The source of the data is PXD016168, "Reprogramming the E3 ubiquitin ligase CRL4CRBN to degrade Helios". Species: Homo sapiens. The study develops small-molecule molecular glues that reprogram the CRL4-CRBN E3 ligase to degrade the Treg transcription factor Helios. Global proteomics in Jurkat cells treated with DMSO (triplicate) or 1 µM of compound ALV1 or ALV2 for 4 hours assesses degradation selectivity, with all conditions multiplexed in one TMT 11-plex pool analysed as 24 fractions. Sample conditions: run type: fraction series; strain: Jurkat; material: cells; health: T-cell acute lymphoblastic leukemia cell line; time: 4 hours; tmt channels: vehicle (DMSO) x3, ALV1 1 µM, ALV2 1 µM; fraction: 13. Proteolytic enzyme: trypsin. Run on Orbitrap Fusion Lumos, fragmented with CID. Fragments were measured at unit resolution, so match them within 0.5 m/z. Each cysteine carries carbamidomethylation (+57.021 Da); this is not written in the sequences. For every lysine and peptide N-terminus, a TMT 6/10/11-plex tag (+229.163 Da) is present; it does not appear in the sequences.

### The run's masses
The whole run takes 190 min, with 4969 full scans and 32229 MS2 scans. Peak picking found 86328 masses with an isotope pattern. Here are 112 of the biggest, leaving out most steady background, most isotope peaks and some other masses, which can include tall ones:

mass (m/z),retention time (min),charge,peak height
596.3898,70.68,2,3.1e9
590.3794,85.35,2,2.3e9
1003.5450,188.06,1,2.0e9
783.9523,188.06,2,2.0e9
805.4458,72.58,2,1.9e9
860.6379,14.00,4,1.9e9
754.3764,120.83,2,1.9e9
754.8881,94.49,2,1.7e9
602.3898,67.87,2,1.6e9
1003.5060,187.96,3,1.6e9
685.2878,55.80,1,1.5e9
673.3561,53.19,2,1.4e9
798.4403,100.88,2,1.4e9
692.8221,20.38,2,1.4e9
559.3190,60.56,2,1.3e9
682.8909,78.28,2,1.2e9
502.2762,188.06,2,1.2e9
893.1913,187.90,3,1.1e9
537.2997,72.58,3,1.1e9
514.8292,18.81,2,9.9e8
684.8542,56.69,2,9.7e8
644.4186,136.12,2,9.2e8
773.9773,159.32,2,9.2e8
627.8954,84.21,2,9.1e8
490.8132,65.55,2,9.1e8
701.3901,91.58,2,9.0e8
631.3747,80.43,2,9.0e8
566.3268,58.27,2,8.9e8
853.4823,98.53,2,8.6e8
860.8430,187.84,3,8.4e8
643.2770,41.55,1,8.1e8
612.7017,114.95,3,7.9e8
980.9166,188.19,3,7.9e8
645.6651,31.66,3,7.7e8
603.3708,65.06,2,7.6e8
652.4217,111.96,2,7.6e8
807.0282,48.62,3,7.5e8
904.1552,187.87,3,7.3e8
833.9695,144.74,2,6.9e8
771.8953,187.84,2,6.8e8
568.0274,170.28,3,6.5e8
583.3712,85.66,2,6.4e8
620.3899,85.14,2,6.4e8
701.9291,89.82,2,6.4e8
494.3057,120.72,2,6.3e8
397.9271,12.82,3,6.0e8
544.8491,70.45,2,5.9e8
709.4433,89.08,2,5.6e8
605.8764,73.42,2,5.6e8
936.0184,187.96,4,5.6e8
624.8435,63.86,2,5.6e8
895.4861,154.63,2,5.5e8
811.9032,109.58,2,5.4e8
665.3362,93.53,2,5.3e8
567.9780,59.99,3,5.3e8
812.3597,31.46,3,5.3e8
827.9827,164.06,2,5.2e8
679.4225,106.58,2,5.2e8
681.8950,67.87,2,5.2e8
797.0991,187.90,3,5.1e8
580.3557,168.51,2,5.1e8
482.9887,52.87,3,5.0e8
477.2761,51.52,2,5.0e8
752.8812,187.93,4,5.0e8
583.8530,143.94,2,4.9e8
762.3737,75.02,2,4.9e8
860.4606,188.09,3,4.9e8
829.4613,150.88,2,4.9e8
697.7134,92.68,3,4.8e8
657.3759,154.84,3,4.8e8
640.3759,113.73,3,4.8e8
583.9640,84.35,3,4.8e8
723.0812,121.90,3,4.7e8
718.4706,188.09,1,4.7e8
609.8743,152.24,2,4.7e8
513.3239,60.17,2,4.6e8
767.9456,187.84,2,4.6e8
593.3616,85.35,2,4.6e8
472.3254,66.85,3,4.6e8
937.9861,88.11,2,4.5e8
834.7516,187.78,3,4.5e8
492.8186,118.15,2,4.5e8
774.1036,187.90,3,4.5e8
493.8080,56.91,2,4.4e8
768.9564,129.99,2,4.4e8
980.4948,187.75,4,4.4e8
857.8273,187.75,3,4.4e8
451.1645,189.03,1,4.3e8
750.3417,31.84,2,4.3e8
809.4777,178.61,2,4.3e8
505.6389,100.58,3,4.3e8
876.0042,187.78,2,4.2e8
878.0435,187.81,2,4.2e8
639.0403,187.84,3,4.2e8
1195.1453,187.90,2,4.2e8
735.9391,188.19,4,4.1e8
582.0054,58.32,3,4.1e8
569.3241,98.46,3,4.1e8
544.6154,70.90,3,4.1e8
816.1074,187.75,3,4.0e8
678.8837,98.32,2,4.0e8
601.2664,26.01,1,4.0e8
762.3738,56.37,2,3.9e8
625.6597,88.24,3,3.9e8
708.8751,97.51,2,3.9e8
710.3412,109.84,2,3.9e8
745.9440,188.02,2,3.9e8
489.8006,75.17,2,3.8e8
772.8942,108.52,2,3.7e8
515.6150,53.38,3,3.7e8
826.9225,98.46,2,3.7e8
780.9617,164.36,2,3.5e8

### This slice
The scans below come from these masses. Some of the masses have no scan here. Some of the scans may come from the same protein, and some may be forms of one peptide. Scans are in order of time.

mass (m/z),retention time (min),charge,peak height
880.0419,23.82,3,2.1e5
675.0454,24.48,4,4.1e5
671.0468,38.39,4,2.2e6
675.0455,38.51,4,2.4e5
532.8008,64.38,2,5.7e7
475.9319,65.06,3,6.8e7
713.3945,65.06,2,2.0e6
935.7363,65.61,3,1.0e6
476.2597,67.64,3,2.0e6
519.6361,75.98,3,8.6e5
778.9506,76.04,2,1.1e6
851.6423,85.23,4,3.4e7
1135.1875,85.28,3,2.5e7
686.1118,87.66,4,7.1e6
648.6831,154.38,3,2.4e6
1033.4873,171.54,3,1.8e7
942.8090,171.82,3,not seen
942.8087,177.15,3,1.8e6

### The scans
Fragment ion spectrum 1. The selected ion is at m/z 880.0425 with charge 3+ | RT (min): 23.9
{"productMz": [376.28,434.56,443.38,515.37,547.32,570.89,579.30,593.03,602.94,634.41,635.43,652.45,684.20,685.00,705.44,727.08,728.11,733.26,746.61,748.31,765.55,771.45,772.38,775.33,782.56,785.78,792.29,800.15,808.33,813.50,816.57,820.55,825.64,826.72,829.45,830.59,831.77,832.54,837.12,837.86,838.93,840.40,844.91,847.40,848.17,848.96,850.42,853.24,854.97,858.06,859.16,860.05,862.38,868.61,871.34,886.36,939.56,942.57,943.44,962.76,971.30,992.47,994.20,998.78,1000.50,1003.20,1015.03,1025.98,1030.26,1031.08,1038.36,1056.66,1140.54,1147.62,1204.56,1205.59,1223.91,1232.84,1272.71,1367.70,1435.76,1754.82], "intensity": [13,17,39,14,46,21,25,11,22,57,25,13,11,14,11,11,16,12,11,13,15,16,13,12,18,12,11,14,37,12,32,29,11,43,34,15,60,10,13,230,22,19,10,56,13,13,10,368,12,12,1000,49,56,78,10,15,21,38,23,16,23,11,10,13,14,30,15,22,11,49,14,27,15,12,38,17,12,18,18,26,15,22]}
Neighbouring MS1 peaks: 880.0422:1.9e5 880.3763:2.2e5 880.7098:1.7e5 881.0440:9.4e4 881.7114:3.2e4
Peak assignments: 547.32 -> y7, 634.41 -> y8, 443.38 -> y10++, 1204.56 -> y13, 602.94 -> y13++, 1367.70 -> y14, 579.30 -> b3, 829.45 -> b5, 942.57 -> b6, 1056.66 -> b7, 1003.20 -> b15++, 635.43 -> y8 isotope, 830.59 -> b5 isotope, 943.44 -> b6 isotope, 1205.59 -> y13 isotope
Ranking: {"SM(+15.99)DSYLNQSYGM(+15.99)DNHSGGGGGSR": "99%"}
From: DBIRD complex subunit ZNF326 (ZNF326, Q5BKZ1)

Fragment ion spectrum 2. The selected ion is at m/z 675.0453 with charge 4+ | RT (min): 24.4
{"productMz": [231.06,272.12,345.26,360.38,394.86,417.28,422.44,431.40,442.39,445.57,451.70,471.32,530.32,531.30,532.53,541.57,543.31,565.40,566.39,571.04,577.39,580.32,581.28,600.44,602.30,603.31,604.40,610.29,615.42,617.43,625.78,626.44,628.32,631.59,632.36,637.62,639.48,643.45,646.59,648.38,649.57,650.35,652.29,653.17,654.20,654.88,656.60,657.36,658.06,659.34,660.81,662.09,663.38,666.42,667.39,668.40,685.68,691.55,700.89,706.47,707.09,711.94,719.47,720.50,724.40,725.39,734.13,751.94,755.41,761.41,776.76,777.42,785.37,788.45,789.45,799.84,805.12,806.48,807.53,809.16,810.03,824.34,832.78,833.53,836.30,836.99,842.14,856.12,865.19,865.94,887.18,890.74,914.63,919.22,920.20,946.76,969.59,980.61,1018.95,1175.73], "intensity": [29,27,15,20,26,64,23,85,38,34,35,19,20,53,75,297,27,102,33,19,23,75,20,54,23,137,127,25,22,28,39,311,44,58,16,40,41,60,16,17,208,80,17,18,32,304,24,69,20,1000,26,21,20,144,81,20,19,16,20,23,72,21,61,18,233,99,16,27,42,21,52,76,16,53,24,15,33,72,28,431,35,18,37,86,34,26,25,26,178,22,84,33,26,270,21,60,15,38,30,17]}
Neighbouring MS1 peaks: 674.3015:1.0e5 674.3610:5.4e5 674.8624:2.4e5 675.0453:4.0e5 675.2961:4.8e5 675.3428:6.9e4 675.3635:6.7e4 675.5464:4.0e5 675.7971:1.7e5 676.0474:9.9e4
Peak assignments: 417.28 -> y4, 580.32 -> y5, 667.39 -> y6, 724.40 -> y7, 431.40 -> y8++, 541.57 -> y10++, 865.19 -> y16++, 345.26 -> b1, 565.40 -> b3, 719.47 -> b5, 806.48 -> b6, 809.16 -> b13++, 919.22 -> b15++, 788.45 -> b6-H2O, 566.39 -> b3 isotope, 581.28 -> y5 isotope, 668.40 -> y6 isotope, 720.50 -> b5 isotope, 725.39 -> y7 isotope, 789.45 -> b6-H2O isotope, 807.53 -> b6 isotope
Ranking: {"DYGPGSYGGM(+15.99)DRDYGHGSYGGQR": "99%"}
From: DBIRD complex subunit ZNF326 (ZNF326, Q5BKZ1)

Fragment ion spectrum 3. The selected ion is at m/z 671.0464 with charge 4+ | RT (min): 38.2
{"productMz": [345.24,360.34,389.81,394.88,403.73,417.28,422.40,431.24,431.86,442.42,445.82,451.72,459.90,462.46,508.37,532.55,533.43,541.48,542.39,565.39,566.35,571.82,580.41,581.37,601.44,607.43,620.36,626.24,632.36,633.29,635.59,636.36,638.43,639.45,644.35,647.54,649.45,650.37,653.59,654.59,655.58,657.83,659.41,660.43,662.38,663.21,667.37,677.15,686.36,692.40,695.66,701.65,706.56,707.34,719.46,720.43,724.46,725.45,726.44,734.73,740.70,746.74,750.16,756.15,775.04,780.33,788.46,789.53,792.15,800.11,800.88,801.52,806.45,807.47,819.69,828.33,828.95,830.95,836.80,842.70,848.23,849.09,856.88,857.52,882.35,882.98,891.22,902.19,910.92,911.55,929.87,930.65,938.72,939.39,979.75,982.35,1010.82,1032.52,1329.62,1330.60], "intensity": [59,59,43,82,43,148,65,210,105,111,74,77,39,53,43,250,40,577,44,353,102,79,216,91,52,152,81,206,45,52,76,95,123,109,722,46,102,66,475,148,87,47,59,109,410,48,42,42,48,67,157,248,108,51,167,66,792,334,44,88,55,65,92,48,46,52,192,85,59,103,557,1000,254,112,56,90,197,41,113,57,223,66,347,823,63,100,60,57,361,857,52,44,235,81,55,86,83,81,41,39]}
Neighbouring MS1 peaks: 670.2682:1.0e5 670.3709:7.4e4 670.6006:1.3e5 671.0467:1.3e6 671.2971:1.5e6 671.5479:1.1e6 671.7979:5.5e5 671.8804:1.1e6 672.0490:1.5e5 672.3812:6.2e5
Compared with scan 2, this peptide measures about 16.00 Da lighter. Recurring here: that scan's b5, b6, y4, y5, y6, y7, y8++ and y10++. Moved by the same mass, divided by the ion's charge: that scan's b13++ to 800.88, b15++ to 910.92, y16++ to 856.88.
Peak assignments: 360.34 -> y3, 417.28 -> y4, 580.41 -> y5, 667.37 -> y6, 724.46 -> y7, 431.24 -> y8++, 541.48 -> y10++, 800.11 -> y14++, 828.33 -> y15++, 856.88 -> y16++, 938.72 -> y17++, 626.24 -> y17+++, 982.35 -> y18++, 1010.82 -> y19++, 345.24 -> b1, 508.37 -> b2, 565.39 -> b3, 662.38 -> b4, 719.46 -> b5, 806.45 -> b6, 1329.62 -> b11, 800.88 -> b13++, 910.92 -> b15++, 979.75 -> b16++, 653.59 -> b16+++, 701.65 -> b18+++, 644.35 -> b4-H2O, 788.46 -> b6-H2O, 706.56 -> y20+++ or y7-H2O, 734.73 -> y13++ or b12-H2O++, 566.35 -> b3 isotope, 581.37 -> y5 isotope, 663.21 -> b4 isotope, 720.43 -> b5 isotope, 725.45 -> y7 isotope, 789.53 -> b6-H2O isotope, 807.47 -> b6 isotope, 1330.60 -> b11 isotope
Ranking: {"DYGPGSYGGMDRDYGHGSYGGQR": "99%"}
From: DBIRD complex subunit ZNF326 (ZNF326, Q5BKZ1)

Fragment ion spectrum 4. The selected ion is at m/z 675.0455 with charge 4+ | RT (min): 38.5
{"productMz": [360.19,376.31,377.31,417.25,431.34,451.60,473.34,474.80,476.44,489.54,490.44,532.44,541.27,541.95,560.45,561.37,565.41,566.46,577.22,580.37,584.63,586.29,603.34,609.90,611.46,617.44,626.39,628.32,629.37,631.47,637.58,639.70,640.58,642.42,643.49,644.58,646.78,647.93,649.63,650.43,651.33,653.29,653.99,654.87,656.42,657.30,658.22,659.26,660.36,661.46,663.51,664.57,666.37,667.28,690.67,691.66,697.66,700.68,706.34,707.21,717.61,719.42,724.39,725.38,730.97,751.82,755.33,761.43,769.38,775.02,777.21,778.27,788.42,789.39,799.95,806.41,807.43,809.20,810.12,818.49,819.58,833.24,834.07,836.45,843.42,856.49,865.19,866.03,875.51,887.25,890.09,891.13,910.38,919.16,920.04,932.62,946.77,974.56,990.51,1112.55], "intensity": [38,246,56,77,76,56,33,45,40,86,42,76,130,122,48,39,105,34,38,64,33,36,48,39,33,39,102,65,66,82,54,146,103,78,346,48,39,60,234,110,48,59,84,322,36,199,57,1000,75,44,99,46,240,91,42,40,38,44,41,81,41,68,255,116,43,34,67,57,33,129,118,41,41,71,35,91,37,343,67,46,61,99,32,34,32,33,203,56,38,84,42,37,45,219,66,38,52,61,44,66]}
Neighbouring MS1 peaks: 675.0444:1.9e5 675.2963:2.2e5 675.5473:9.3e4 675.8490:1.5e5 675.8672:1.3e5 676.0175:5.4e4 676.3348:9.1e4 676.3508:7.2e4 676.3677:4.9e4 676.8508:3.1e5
The same precursor as scan 2, but 14 min later. Shared peaks include that scan's b6, b13++, b15++, y4, y5, y7, y10++ and y16++.
Peak assignments: 360.19 -> y3, 417.25 -> y4, 580.37 -> y5, 724.39 -> y7, 541.27 -> y10++, 865.19 -> y16++, 631.47 -> y17+++, 565.41 -> b3, 719.42 -> b5, 806.41 -> b6, 809.20 -> b13++, 919.16 -> b15++, 566.46 -> b3 isotope, 725.38 -> y7 isotope, 807.43 -> b6 isotope
Ranking: {"DYGPGSYGGM(+15.99)DRDYGHGSYGGQR": "99%"}
From: DBIRD complex subunit ZNF326 (ZNF326, Q5BKZ1)

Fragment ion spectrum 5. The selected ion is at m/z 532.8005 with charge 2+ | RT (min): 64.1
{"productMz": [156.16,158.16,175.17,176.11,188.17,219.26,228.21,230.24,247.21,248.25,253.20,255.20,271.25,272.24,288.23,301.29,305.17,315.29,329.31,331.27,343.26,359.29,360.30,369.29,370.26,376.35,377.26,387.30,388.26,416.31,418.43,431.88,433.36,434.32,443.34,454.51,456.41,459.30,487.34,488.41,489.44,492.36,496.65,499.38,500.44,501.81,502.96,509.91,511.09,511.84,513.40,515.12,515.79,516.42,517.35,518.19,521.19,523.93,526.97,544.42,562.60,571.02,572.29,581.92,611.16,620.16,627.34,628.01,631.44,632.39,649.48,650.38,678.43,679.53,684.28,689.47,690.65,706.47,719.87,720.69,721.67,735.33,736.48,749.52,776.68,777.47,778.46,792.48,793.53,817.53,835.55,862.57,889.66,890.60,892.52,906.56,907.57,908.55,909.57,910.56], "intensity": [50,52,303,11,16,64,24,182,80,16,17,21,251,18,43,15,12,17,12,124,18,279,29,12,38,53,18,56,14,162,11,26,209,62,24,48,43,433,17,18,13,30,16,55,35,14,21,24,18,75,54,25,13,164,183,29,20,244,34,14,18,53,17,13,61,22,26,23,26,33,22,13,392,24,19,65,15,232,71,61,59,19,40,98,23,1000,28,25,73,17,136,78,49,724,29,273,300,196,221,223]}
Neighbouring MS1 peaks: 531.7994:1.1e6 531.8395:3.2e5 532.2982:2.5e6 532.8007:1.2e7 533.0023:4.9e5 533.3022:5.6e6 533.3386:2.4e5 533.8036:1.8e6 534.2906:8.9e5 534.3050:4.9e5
Peak assignments: 175.17 -> y1, 288.23 -> y2, 387.30 -> y3, 649.48 -> y5, 706.47 -> y6, 359.29 -> b1, 416.31 -> b2, 678.43 -> b4, 777.47 -> b5, 890.60 -> b6, 158.16 -> y1-NH3, 271.25 -> y2-NH3, 516.42 -> y4-H2O, 517.35 -> y4-NH3, 631.44 -> y5-H2O, 632.39 -> y5-NH3, 689.47 -> y6-NH3, 513.40 -> b3-H2O, 331.27 -> a1, 862.57 -> a6, 523.93 -> precursor-H2O++, 360.30 -> b1 isotope, 518.19 -> y4-NH3 isotope, 679.53 -> b4 isotope, 690.65 -> y6-NH3 isotope, 778.46 -> b5 isotope
Ranking: {"EGDFVLR": "55%", "none of these": "45%"}
From: Calpain-1 catalytic subunit (CAPN1, P07384), if the peptide is right

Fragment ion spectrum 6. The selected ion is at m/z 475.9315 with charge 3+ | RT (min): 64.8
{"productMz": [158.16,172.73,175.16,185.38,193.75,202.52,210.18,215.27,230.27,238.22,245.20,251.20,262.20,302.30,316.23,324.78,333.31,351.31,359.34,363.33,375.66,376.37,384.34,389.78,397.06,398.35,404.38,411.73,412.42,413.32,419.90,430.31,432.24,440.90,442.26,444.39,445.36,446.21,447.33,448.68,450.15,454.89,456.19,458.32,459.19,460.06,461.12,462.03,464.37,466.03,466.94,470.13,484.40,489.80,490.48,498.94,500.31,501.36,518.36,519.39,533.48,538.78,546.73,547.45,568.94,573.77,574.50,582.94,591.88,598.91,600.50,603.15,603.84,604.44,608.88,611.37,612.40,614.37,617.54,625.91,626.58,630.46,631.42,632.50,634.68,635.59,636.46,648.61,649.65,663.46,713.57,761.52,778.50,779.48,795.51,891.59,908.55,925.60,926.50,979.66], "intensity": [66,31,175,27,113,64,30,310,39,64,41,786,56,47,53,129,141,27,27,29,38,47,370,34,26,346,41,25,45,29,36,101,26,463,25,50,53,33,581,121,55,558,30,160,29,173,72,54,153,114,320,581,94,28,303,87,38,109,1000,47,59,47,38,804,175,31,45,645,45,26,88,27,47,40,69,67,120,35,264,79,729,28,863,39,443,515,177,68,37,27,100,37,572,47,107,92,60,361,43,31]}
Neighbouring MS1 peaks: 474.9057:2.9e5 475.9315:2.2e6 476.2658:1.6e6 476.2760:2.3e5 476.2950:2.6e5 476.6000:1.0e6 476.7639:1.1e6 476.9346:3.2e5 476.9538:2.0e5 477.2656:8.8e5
Peak assignments: 175.16 -> y1, 262.20 -> y2, 333.31 -> y3, 447.33 -> y4, 518.36 -> y5, 631.42 -> y6, 778.50 -> y7, 925.60 -> y8, 193.75 -> b1++, 501.36 -> b2, 251.20 -> b2++, 324.78 -> b3++, 795.51 -> b4, 398.35 -> b4++, 908.55 -> b5, 454.89 -> b5++, 979.66 -> b6, 490.48 -> b6++, 547.45 -> b7++, 582.94 -> b8++, 626.58 -> b9++, 245.20 -> y2-NH3, 430.31 -> y4-NH3, 484.40 -> b2-NH3, 630.46 -> b3-H2O, 891.59 -> b5-NH3, 617.54 -> b9-H2O++, 470.13 -> precursor-H2O+++, 519.39 -> y5 isotope, 632.50 -> y6 isotope, 779.48 -> y7 isotope, 926.50 -> y8 isotope
Ranking: {"RDFFLANASR": "99%"}
From: Calpain-1 catalytic subunit (CAPN1, P07384)

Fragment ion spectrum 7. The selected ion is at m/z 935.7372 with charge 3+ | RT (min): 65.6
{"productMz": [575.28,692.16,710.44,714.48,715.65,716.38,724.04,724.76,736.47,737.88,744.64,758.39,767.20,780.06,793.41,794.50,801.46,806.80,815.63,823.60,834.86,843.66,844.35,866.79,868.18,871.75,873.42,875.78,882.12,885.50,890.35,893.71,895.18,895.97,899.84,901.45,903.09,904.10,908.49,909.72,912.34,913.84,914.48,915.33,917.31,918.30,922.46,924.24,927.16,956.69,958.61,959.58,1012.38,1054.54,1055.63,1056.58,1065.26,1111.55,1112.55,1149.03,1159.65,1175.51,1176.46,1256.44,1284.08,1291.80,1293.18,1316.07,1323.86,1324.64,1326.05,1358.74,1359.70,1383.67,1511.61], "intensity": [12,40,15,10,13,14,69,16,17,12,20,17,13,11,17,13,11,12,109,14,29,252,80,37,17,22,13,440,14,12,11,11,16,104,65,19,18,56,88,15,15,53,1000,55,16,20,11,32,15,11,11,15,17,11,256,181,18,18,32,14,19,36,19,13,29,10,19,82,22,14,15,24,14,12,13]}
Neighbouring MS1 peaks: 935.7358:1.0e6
Peak assignments: -
Ranking: unassigned

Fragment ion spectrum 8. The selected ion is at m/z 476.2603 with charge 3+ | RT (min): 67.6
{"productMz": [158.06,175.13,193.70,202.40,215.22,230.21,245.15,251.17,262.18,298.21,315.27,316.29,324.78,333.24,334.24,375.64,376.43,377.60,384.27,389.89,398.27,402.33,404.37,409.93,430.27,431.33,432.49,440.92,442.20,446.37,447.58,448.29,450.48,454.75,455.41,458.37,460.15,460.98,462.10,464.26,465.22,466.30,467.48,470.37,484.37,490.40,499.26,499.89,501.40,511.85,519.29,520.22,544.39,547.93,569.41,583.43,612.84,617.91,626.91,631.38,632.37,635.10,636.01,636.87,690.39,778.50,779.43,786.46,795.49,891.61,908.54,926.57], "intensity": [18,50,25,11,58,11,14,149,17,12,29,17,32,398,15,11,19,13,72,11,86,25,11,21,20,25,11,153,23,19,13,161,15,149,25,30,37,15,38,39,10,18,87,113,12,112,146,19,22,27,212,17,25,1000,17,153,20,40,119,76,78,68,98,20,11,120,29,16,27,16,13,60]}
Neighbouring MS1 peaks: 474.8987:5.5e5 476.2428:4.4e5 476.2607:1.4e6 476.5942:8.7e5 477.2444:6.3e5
Against scan 6, the neutral mass is about 0.99 Da heavier. Recurring here: that scan's b4, b4++, b6++, b7++, b8++, b9++, y1 and y3.
Peak assignments: 175.13 -> y1, 333.24 -> y3, 448.29 -> y4, 519.29 -> y5, 632.37 -> y6, 926.57 -> y8, 193.70 -> b1++, 501.40 -> b2, 324.78 -> b3++, 795.49 -> b4, 398.27 -> b4++, 490.40 -> b6++, 547.93 -> b7++, 583.43 -> b8++, 626.91 -> b9++, 315.27 -> y3-H2O, 431.33 -> y4-NH3, 631.38 -> b3-NH3, 778.50 -> b4-NH3, 617.91 -> b9-H2O++, 251.17 -> b2++ or y5-H2O++, 454.75 -> b5++ or y8-H2O++, 470.37 -> precursor-H2O+++, 520.22 -> y5 isotope
Ranking: {"RDFFLAN(+0.98)ASR": "99%"}
From: Calpain-1 catalytic subunit (CAPN1, P07384)

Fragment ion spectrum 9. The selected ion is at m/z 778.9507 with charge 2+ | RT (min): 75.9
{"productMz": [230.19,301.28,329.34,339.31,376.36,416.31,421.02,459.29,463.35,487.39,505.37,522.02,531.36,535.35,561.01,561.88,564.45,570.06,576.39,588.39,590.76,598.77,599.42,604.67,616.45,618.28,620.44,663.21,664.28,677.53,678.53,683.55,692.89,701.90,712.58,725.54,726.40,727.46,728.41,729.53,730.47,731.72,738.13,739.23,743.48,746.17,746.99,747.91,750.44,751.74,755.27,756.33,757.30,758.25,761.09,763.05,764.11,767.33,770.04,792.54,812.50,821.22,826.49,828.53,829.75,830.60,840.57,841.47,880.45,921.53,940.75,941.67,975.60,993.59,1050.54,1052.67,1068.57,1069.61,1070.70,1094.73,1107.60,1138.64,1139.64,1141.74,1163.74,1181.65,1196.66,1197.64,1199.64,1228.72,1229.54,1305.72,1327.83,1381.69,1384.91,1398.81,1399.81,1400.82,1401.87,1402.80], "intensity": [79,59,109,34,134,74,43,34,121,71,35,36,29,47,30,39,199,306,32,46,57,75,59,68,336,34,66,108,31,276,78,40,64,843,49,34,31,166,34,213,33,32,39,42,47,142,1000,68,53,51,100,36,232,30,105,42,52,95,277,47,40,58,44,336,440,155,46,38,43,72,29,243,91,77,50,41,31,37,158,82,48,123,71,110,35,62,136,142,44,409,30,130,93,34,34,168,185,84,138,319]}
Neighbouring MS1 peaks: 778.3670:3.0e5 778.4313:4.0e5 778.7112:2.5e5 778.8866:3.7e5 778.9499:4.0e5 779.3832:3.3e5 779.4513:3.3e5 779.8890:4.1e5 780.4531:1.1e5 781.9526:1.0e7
Peak assignments: 376.36 -> y1, 463.35 -> y2, 564.45 -> y3, 727.46 -> y4, 828.53 -> y5, 941.67 -> y6, 1070.70 -> y7, 1141.74 -> y8, 1228.72 -> y9, 329.34 -> b1, 416.31 -> b2, 487.39 -> b3, 616.45 -> b4, 729.53 -> b5, 830.60 -> b6, 993.59 -> b7, 1094.73 -> b8, 1181.65 -> b9, 1052.67 -> y7-H2O, 812.50 -> b6-H2O, 975.60 -> b7-H2O, 1163.74 -> b9-H2O, 301.28 -> a1, 588.39 -> a4, 770.04 -> precursor-H2O++, 728.41 -> y4 isotope, 730.47 -> b5 isotope, 1229.54 -> y9 isotope
Ranking: {"VSAEITYTSK": "99%"}
From: Cytosolic acyl coenzyme A thioester hydrolase (ACOT7, O00154) (or a close relative)

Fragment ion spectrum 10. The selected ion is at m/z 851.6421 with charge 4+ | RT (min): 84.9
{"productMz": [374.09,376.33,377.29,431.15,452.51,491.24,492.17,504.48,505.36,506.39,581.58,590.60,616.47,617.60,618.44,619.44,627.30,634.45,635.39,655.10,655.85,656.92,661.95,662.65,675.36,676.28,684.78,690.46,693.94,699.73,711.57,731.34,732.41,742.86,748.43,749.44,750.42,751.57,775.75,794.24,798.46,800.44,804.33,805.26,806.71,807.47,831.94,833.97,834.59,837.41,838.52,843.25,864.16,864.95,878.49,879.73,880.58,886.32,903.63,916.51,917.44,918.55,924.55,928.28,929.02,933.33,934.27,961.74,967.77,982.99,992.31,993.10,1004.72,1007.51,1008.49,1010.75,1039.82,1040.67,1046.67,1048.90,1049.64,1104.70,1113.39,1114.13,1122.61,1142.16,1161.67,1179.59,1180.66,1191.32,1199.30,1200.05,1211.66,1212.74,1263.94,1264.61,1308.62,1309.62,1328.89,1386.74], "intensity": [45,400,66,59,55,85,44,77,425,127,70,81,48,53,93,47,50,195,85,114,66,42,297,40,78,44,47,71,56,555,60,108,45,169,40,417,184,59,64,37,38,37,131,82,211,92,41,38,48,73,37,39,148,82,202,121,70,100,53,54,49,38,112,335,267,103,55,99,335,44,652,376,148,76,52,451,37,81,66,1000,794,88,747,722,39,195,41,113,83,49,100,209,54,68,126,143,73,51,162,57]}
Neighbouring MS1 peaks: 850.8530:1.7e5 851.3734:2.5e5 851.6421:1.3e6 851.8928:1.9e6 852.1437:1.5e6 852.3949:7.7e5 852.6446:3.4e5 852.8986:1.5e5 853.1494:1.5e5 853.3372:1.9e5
Peak assignments: 376.33 -> y1, 505.36 -> y2, 634.45 -> y3, 749.44 -> y4, 878.49 -> y5, 1007.51 -> y6, 1122.61 -> y7, 1179.59 -> y8, 590.60 -> y8++, 1308.62 -> y9, 655.10 -> y9++, 1004.72 -> y15++, 627.30 -> b4, 903.63 -> b6, 806.71 -> b12++, 864.16 -> b13++, 928.28 -> b14++, 992.31 -> b15++, 1048.90 -> b16++, 1113.39 -> b17++, 1199.30 -> b19++, 1263.94 -> b20++, 616.47 -> y3-H2O, 731.34 -> y4-H2O, 377.29 -> y1 isotope, 506.39 -> y2 isotope, 635.39 -> y3 isotope, 750.42 -> y4 isotope, 1008.49 -> y6 isotope, 1180.66 -> y8 isotope, 1309.62 -> y9 isotope
Ranking: {"GENPFEIQDHSQDQQIEGDEEDEEK": "99%"}
From: DBIRD complex subunit ZNF326 (ZNF326, Q5BKZ1)

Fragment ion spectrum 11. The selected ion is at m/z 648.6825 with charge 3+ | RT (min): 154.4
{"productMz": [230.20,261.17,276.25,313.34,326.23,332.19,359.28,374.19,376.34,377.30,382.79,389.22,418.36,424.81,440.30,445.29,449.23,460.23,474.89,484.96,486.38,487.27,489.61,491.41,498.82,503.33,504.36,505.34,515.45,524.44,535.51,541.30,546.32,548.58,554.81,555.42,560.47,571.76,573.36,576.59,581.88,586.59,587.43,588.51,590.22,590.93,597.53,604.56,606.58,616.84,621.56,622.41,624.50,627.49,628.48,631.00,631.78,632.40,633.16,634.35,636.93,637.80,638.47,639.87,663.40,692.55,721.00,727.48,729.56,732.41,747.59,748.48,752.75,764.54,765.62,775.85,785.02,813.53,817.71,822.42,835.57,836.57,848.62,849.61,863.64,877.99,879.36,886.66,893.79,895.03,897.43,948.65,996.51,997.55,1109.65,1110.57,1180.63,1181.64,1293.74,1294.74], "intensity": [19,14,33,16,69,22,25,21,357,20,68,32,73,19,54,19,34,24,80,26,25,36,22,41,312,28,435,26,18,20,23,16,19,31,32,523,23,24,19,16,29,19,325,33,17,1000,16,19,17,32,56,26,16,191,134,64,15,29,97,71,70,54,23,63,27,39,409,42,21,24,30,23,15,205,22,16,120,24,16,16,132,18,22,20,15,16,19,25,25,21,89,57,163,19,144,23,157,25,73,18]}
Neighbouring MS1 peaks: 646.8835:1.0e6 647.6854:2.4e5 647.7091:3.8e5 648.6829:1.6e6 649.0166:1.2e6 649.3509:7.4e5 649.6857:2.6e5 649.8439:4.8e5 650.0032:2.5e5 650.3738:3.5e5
Peak assignments: 376.34 -> y1, 504.36 -> y2, 326.23 -> y3++, 764.54 -> y4, 382.79 -> y4++, 835.57 -> y5, 948.65 -> y6, 474.89 -> y6++, 524.44 -> y7++, 503.33 -> b3, 663.40 -> b4, 897.43 -> b6, 449.23 -> b6++, 996.51 -> b7, 498.82 -> b7++, 1109.65 -> b8, 555.42 -> b8++, 1180.63 -> b9, 590.93 -> b9++, 1293.74 -> b10, 721.00 -> b11++, 633.16 -> y9-NH3++, 732.41 -> b5-H2O, 440.30 -> b6-H2O++, 377.30 -> y1 isotope, 505.34 -> y2 isotope, 765.62 -> y4 isotope, 836.57 -> y5 isotope, 997.55 -> b7 isotope, 1110.57 -> b8 isotope, 1181.64 -> b9 isotope, 1294.74 -> b10 isotope
Ranking: {"ESGCSFVLALM(+15.99)QK": "99%"}
From: Calpain-1 catalytic subunit (CAPN1, P07384)

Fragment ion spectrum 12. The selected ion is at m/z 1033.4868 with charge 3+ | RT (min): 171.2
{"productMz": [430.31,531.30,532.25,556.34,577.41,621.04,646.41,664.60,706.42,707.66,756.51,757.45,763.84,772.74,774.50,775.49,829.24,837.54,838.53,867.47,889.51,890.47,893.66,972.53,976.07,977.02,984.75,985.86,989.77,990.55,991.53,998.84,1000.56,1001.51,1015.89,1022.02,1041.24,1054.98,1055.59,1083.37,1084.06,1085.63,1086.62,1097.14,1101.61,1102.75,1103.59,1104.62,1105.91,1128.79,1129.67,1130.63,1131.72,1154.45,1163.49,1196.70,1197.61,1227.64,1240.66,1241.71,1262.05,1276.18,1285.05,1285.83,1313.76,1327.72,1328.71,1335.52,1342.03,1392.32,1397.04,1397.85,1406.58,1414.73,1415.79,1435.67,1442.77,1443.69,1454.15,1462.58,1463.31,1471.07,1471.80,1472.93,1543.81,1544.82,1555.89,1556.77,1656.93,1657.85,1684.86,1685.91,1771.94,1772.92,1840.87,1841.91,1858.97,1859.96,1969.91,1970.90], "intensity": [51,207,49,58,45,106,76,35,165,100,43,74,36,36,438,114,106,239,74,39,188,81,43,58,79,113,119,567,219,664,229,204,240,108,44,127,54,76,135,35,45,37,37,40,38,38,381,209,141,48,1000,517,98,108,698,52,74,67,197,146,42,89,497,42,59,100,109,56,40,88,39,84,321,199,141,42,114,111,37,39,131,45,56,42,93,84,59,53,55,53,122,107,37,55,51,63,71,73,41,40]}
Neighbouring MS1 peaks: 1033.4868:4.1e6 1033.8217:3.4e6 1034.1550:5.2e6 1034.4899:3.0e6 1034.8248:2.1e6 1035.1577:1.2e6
Peak assignments: 531.30 -> y4, 646.41 -> y5, 774.50 -> y6, 889.51 -> y7, 990.55 -> y8, 1103.59 -> y9, 1240.66 -> y10, 621.04 -> y10++, 1327.72 -> y11, 1414.73 -> y12, 1543.81 -> y13, 1656.93 -> y14, 829.24 -> y14++, 893.66 -> y15++, 1969.91 -> y17, 985.86 -> y17++, 430.31 -> b2, 577.41 -> b3, 706.42 -> b4, 837.54 -> b5, 1000.56 -> b6, 1129.67 -> b7, 1313.76 -> b9, 1442.77 -> b10, 1555.89 -> b11, 1684.86 -> b12, 1771.94 -> b13, 1858.97 -> b14, 998.84 -> b15++, 1054.98 -> b16++, 1105.91 -> b17++, 1163.49 -> b18++, 1285.05 -> b20++, 1406.58 -> b22++, 756.51 -> y6-H2O, 757.45 -> y6-NH3, 1085.63 -> y9-H2O, 1086.62 -> y9-NH3, 989.77 -> b15-H2O++, 1101.61 -> a7, 532.25 -> y4 isotope, 775.49 -> y6 isotope, 838.53 -> b5 isotope, 890.47 -> y7 isotope, 991.53 -> y8 isotope, 1001.51 -> b6 isotope, 1104.62 -> y9 isotope, 1130.63 -> b7 isotope, 1241.71 -> y10 isotope, 1415.79 -> y12 isotope, 1443.69 -> b10 isotope, 1544.82 -> y13 isotope, 1556.77 -> b11 isotope, 1657.85 -> y14 isotope, 1685.91 -> b12 isotope, 1859.96 -> b14 isotope, 1970.90 -> y17 isotope
Ranking: {"SIFEMYEPSELESSHLTDQDNEIR": "99%"}
From: Transcription elongation factor SPT6 (SUPT6H, Q7KZ85)

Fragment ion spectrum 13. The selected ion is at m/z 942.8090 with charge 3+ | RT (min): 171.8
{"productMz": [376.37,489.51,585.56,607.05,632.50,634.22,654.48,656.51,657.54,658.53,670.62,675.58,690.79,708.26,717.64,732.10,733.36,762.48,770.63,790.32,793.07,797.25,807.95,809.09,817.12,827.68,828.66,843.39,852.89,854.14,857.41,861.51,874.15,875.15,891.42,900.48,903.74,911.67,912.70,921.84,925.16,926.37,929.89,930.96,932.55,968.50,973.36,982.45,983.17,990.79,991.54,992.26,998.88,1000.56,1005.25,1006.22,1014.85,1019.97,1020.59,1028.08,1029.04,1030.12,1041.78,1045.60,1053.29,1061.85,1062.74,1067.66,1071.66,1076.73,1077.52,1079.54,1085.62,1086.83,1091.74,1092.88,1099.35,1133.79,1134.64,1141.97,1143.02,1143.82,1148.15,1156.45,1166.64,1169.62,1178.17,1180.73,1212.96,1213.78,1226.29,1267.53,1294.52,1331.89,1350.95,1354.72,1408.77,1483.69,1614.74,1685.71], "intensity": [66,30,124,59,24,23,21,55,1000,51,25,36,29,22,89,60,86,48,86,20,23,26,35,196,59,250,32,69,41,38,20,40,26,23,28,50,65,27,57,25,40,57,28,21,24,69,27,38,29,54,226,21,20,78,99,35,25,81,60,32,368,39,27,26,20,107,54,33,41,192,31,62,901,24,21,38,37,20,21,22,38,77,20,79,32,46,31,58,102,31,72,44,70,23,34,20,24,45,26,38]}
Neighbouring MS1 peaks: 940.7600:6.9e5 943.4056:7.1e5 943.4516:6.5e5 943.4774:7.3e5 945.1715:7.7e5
Peak assignments: 376.37 -> y1, 489.51 -> y2, 657.54 -> y4, 770.63 -> y5, 827.68 -> y6, 1212.96 -> y10, 861.51 -> b5, 932.55 -> b6, 1079.54 -> b7, 1180.73 -> b8, 1267.53 -> b9, 1354.72 -> b10, 1483.69 -> b11, 1614.74 -> b12, 807.95 -> b12++, 1685.71 -> b13, 900.48 -> b14++, 1029.04 -> b17++, 1085.62 -> b18++, 991.54 -> b16-H2O++, 1019.97 -> b17-H2O++, 1076.73 -> b18-H2O++, 733.36 -> b4 or b11-H2O++, 658.53 -> y4 isotope, 828.66 -> y6 isotope, 1213.78 -> y10 isotope
Ranking: {"QDMEQAM(+15.99)TSSEMANSLGLPALK": "98%"}
From: ADP-ribosylation factor-like protein 1 (ARL1, P40616)

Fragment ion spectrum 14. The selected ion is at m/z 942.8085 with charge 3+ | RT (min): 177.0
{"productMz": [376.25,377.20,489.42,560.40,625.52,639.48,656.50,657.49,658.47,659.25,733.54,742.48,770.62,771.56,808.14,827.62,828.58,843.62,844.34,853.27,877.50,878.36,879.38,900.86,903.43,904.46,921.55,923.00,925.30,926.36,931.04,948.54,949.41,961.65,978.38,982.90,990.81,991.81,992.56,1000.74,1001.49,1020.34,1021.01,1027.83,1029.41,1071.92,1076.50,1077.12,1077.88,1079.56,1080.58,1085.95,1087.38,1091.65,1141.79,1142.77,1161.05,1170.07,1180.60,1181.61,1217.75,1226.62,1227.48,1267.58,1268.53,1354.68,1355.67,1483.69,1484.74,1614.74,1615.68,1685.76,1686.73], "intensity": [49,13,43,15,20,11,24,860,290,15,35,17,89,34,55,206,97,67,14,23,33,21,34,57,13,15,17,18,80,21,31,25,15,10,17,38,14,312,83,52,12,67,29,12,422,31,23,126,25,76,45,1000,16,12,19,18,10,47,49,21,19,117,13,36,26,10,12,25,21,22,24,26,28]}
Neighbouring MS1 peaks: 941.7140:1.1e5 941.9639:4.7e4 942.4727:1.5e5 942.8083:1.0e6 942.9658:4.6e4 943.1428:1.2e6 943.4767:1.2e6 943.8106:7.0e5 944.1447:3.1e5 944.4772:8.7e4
Same precursor as scan 13, but 5 min later. A modification may sit on another residue here, which would move the fragments between the two sites. The peaks in common include that scan's b13, b17++, b18++, y1, y2, y4, y5 and y6.
Peak assignments: 376.25 -> y1, 489.42 -> y2, 657.49 -> y4, 770.62 -> y5, 827.62 -> y6, 1141.79 -> y9, 877.50 -> b5, 948.54 -> b6, 1079.56 -> b7, 1180.60 -> b8, 1267.58 -> b9, 1354.68 -> b10, 1483.69 -> b11, 1614.74 -> b12, 1685.76 -> b13, 843.62 -> b13++, 1029.41 -> b17++, 1085.95 -> b18++, 931.04 -> y16-H2O++, 733.54 -> b11-H2O++, 991.81 -> b16-H2O++, 1076.50 -> b18-H2O++, 377.20 -> y1 isotope, 658.47 -> y4 isotope, 828.58 -> y6 isotope, 878.36 -> b5 isotope, 949.41 -> b6 isotope, 1080.58 -> b7 isotope, 1181.61 -> b8 isotope, 1268.53 -> b9 isotope, 1484.74 -> b11 isotope, 1615.68 -> b12 isotope, 1686.73 -> b13 isotope
Ranking: {"QDM(+15.99)EQAMTSSEMANSLGLPALK": "85%", "QDMEQAM(+15.99)TSSEMANSLGLPALK": "15%"}
The site of the modification is ambiguous.
From: ADP-ribosylation factor-like protein 1 (ARL1, P40616)

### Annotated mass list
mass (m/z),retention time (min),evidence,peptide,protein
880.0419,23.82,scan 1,SM(+15.99)DSYLNQSYGM(+15.99)DNHSGGGGGSR,ZNF326
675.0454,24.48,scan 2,DYGPGSYGGM(+15.99)DRDYGHGSYGGQR,ZNF326
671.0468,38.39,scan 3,DYGPGSYGGMDRDYGHGSYGGQR,ZNF326
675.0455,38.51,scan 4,DYGPGSYGGM(+15.99)DRDYGHGSYGGQR,ZNF326
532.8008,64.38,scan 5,EGDFVLR (uncertain),"CAPN1, if the peptide is right"
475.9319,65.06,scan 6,RDFFLANASR,CAPN1
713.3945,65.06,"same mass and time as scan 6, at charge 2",RDFFLANASR,CAPN1
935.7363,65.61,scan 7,not assigned,-
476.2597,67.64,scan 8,RDFFLAN(+0.98)ASR,CAPN1
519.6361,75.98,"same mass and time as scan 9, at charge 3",VSAEITYTSK,ACOT7 (or a close relative)
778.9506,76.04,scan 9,VSAEITYTSK,ACOT7 (or a close relative)
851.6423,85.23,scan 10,GENPFEIQDHSQDQQIEGDEEDEEK,ZNF326
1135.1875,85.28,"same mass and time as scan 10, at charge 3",GENPFEIQDHSQDQQIEGDEEDEEK,ZNF326
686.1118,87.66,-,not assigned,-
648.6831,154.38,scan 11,ESGCSFVLALM(+15.99)QK,CAPN1
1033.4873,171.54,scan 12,SIFEMYEPSELESSHLTDQDNEIR,SUPT6H
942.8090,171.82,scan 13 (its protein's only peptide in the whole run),QDMEQAM(+15.99)TSSEMANSLGLPALK,ARL1 (rests on one peptide)
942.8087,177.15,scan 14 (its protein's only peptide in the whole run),QDM(+15.99)EQAMTSSEMANSLGLPALK (site uncertain),ARL1 (rests on one peptide)

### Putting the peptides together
- Scans 1, 2, 3, 4 and 10: 3 peptides of DBIRD complex subunit ZNF326 (ZNF326, Q5BKZ1). These scans cover residues 25-70 and 468-492 of its 582 residues.
- Scans 6, 8 and 11: 2 peptides of Calpain-1 catalytic subunit (CAPN1, P07384). These scans cover residues 414-426 and 462-471 of its 714 residues. Scan 5 may belong here too.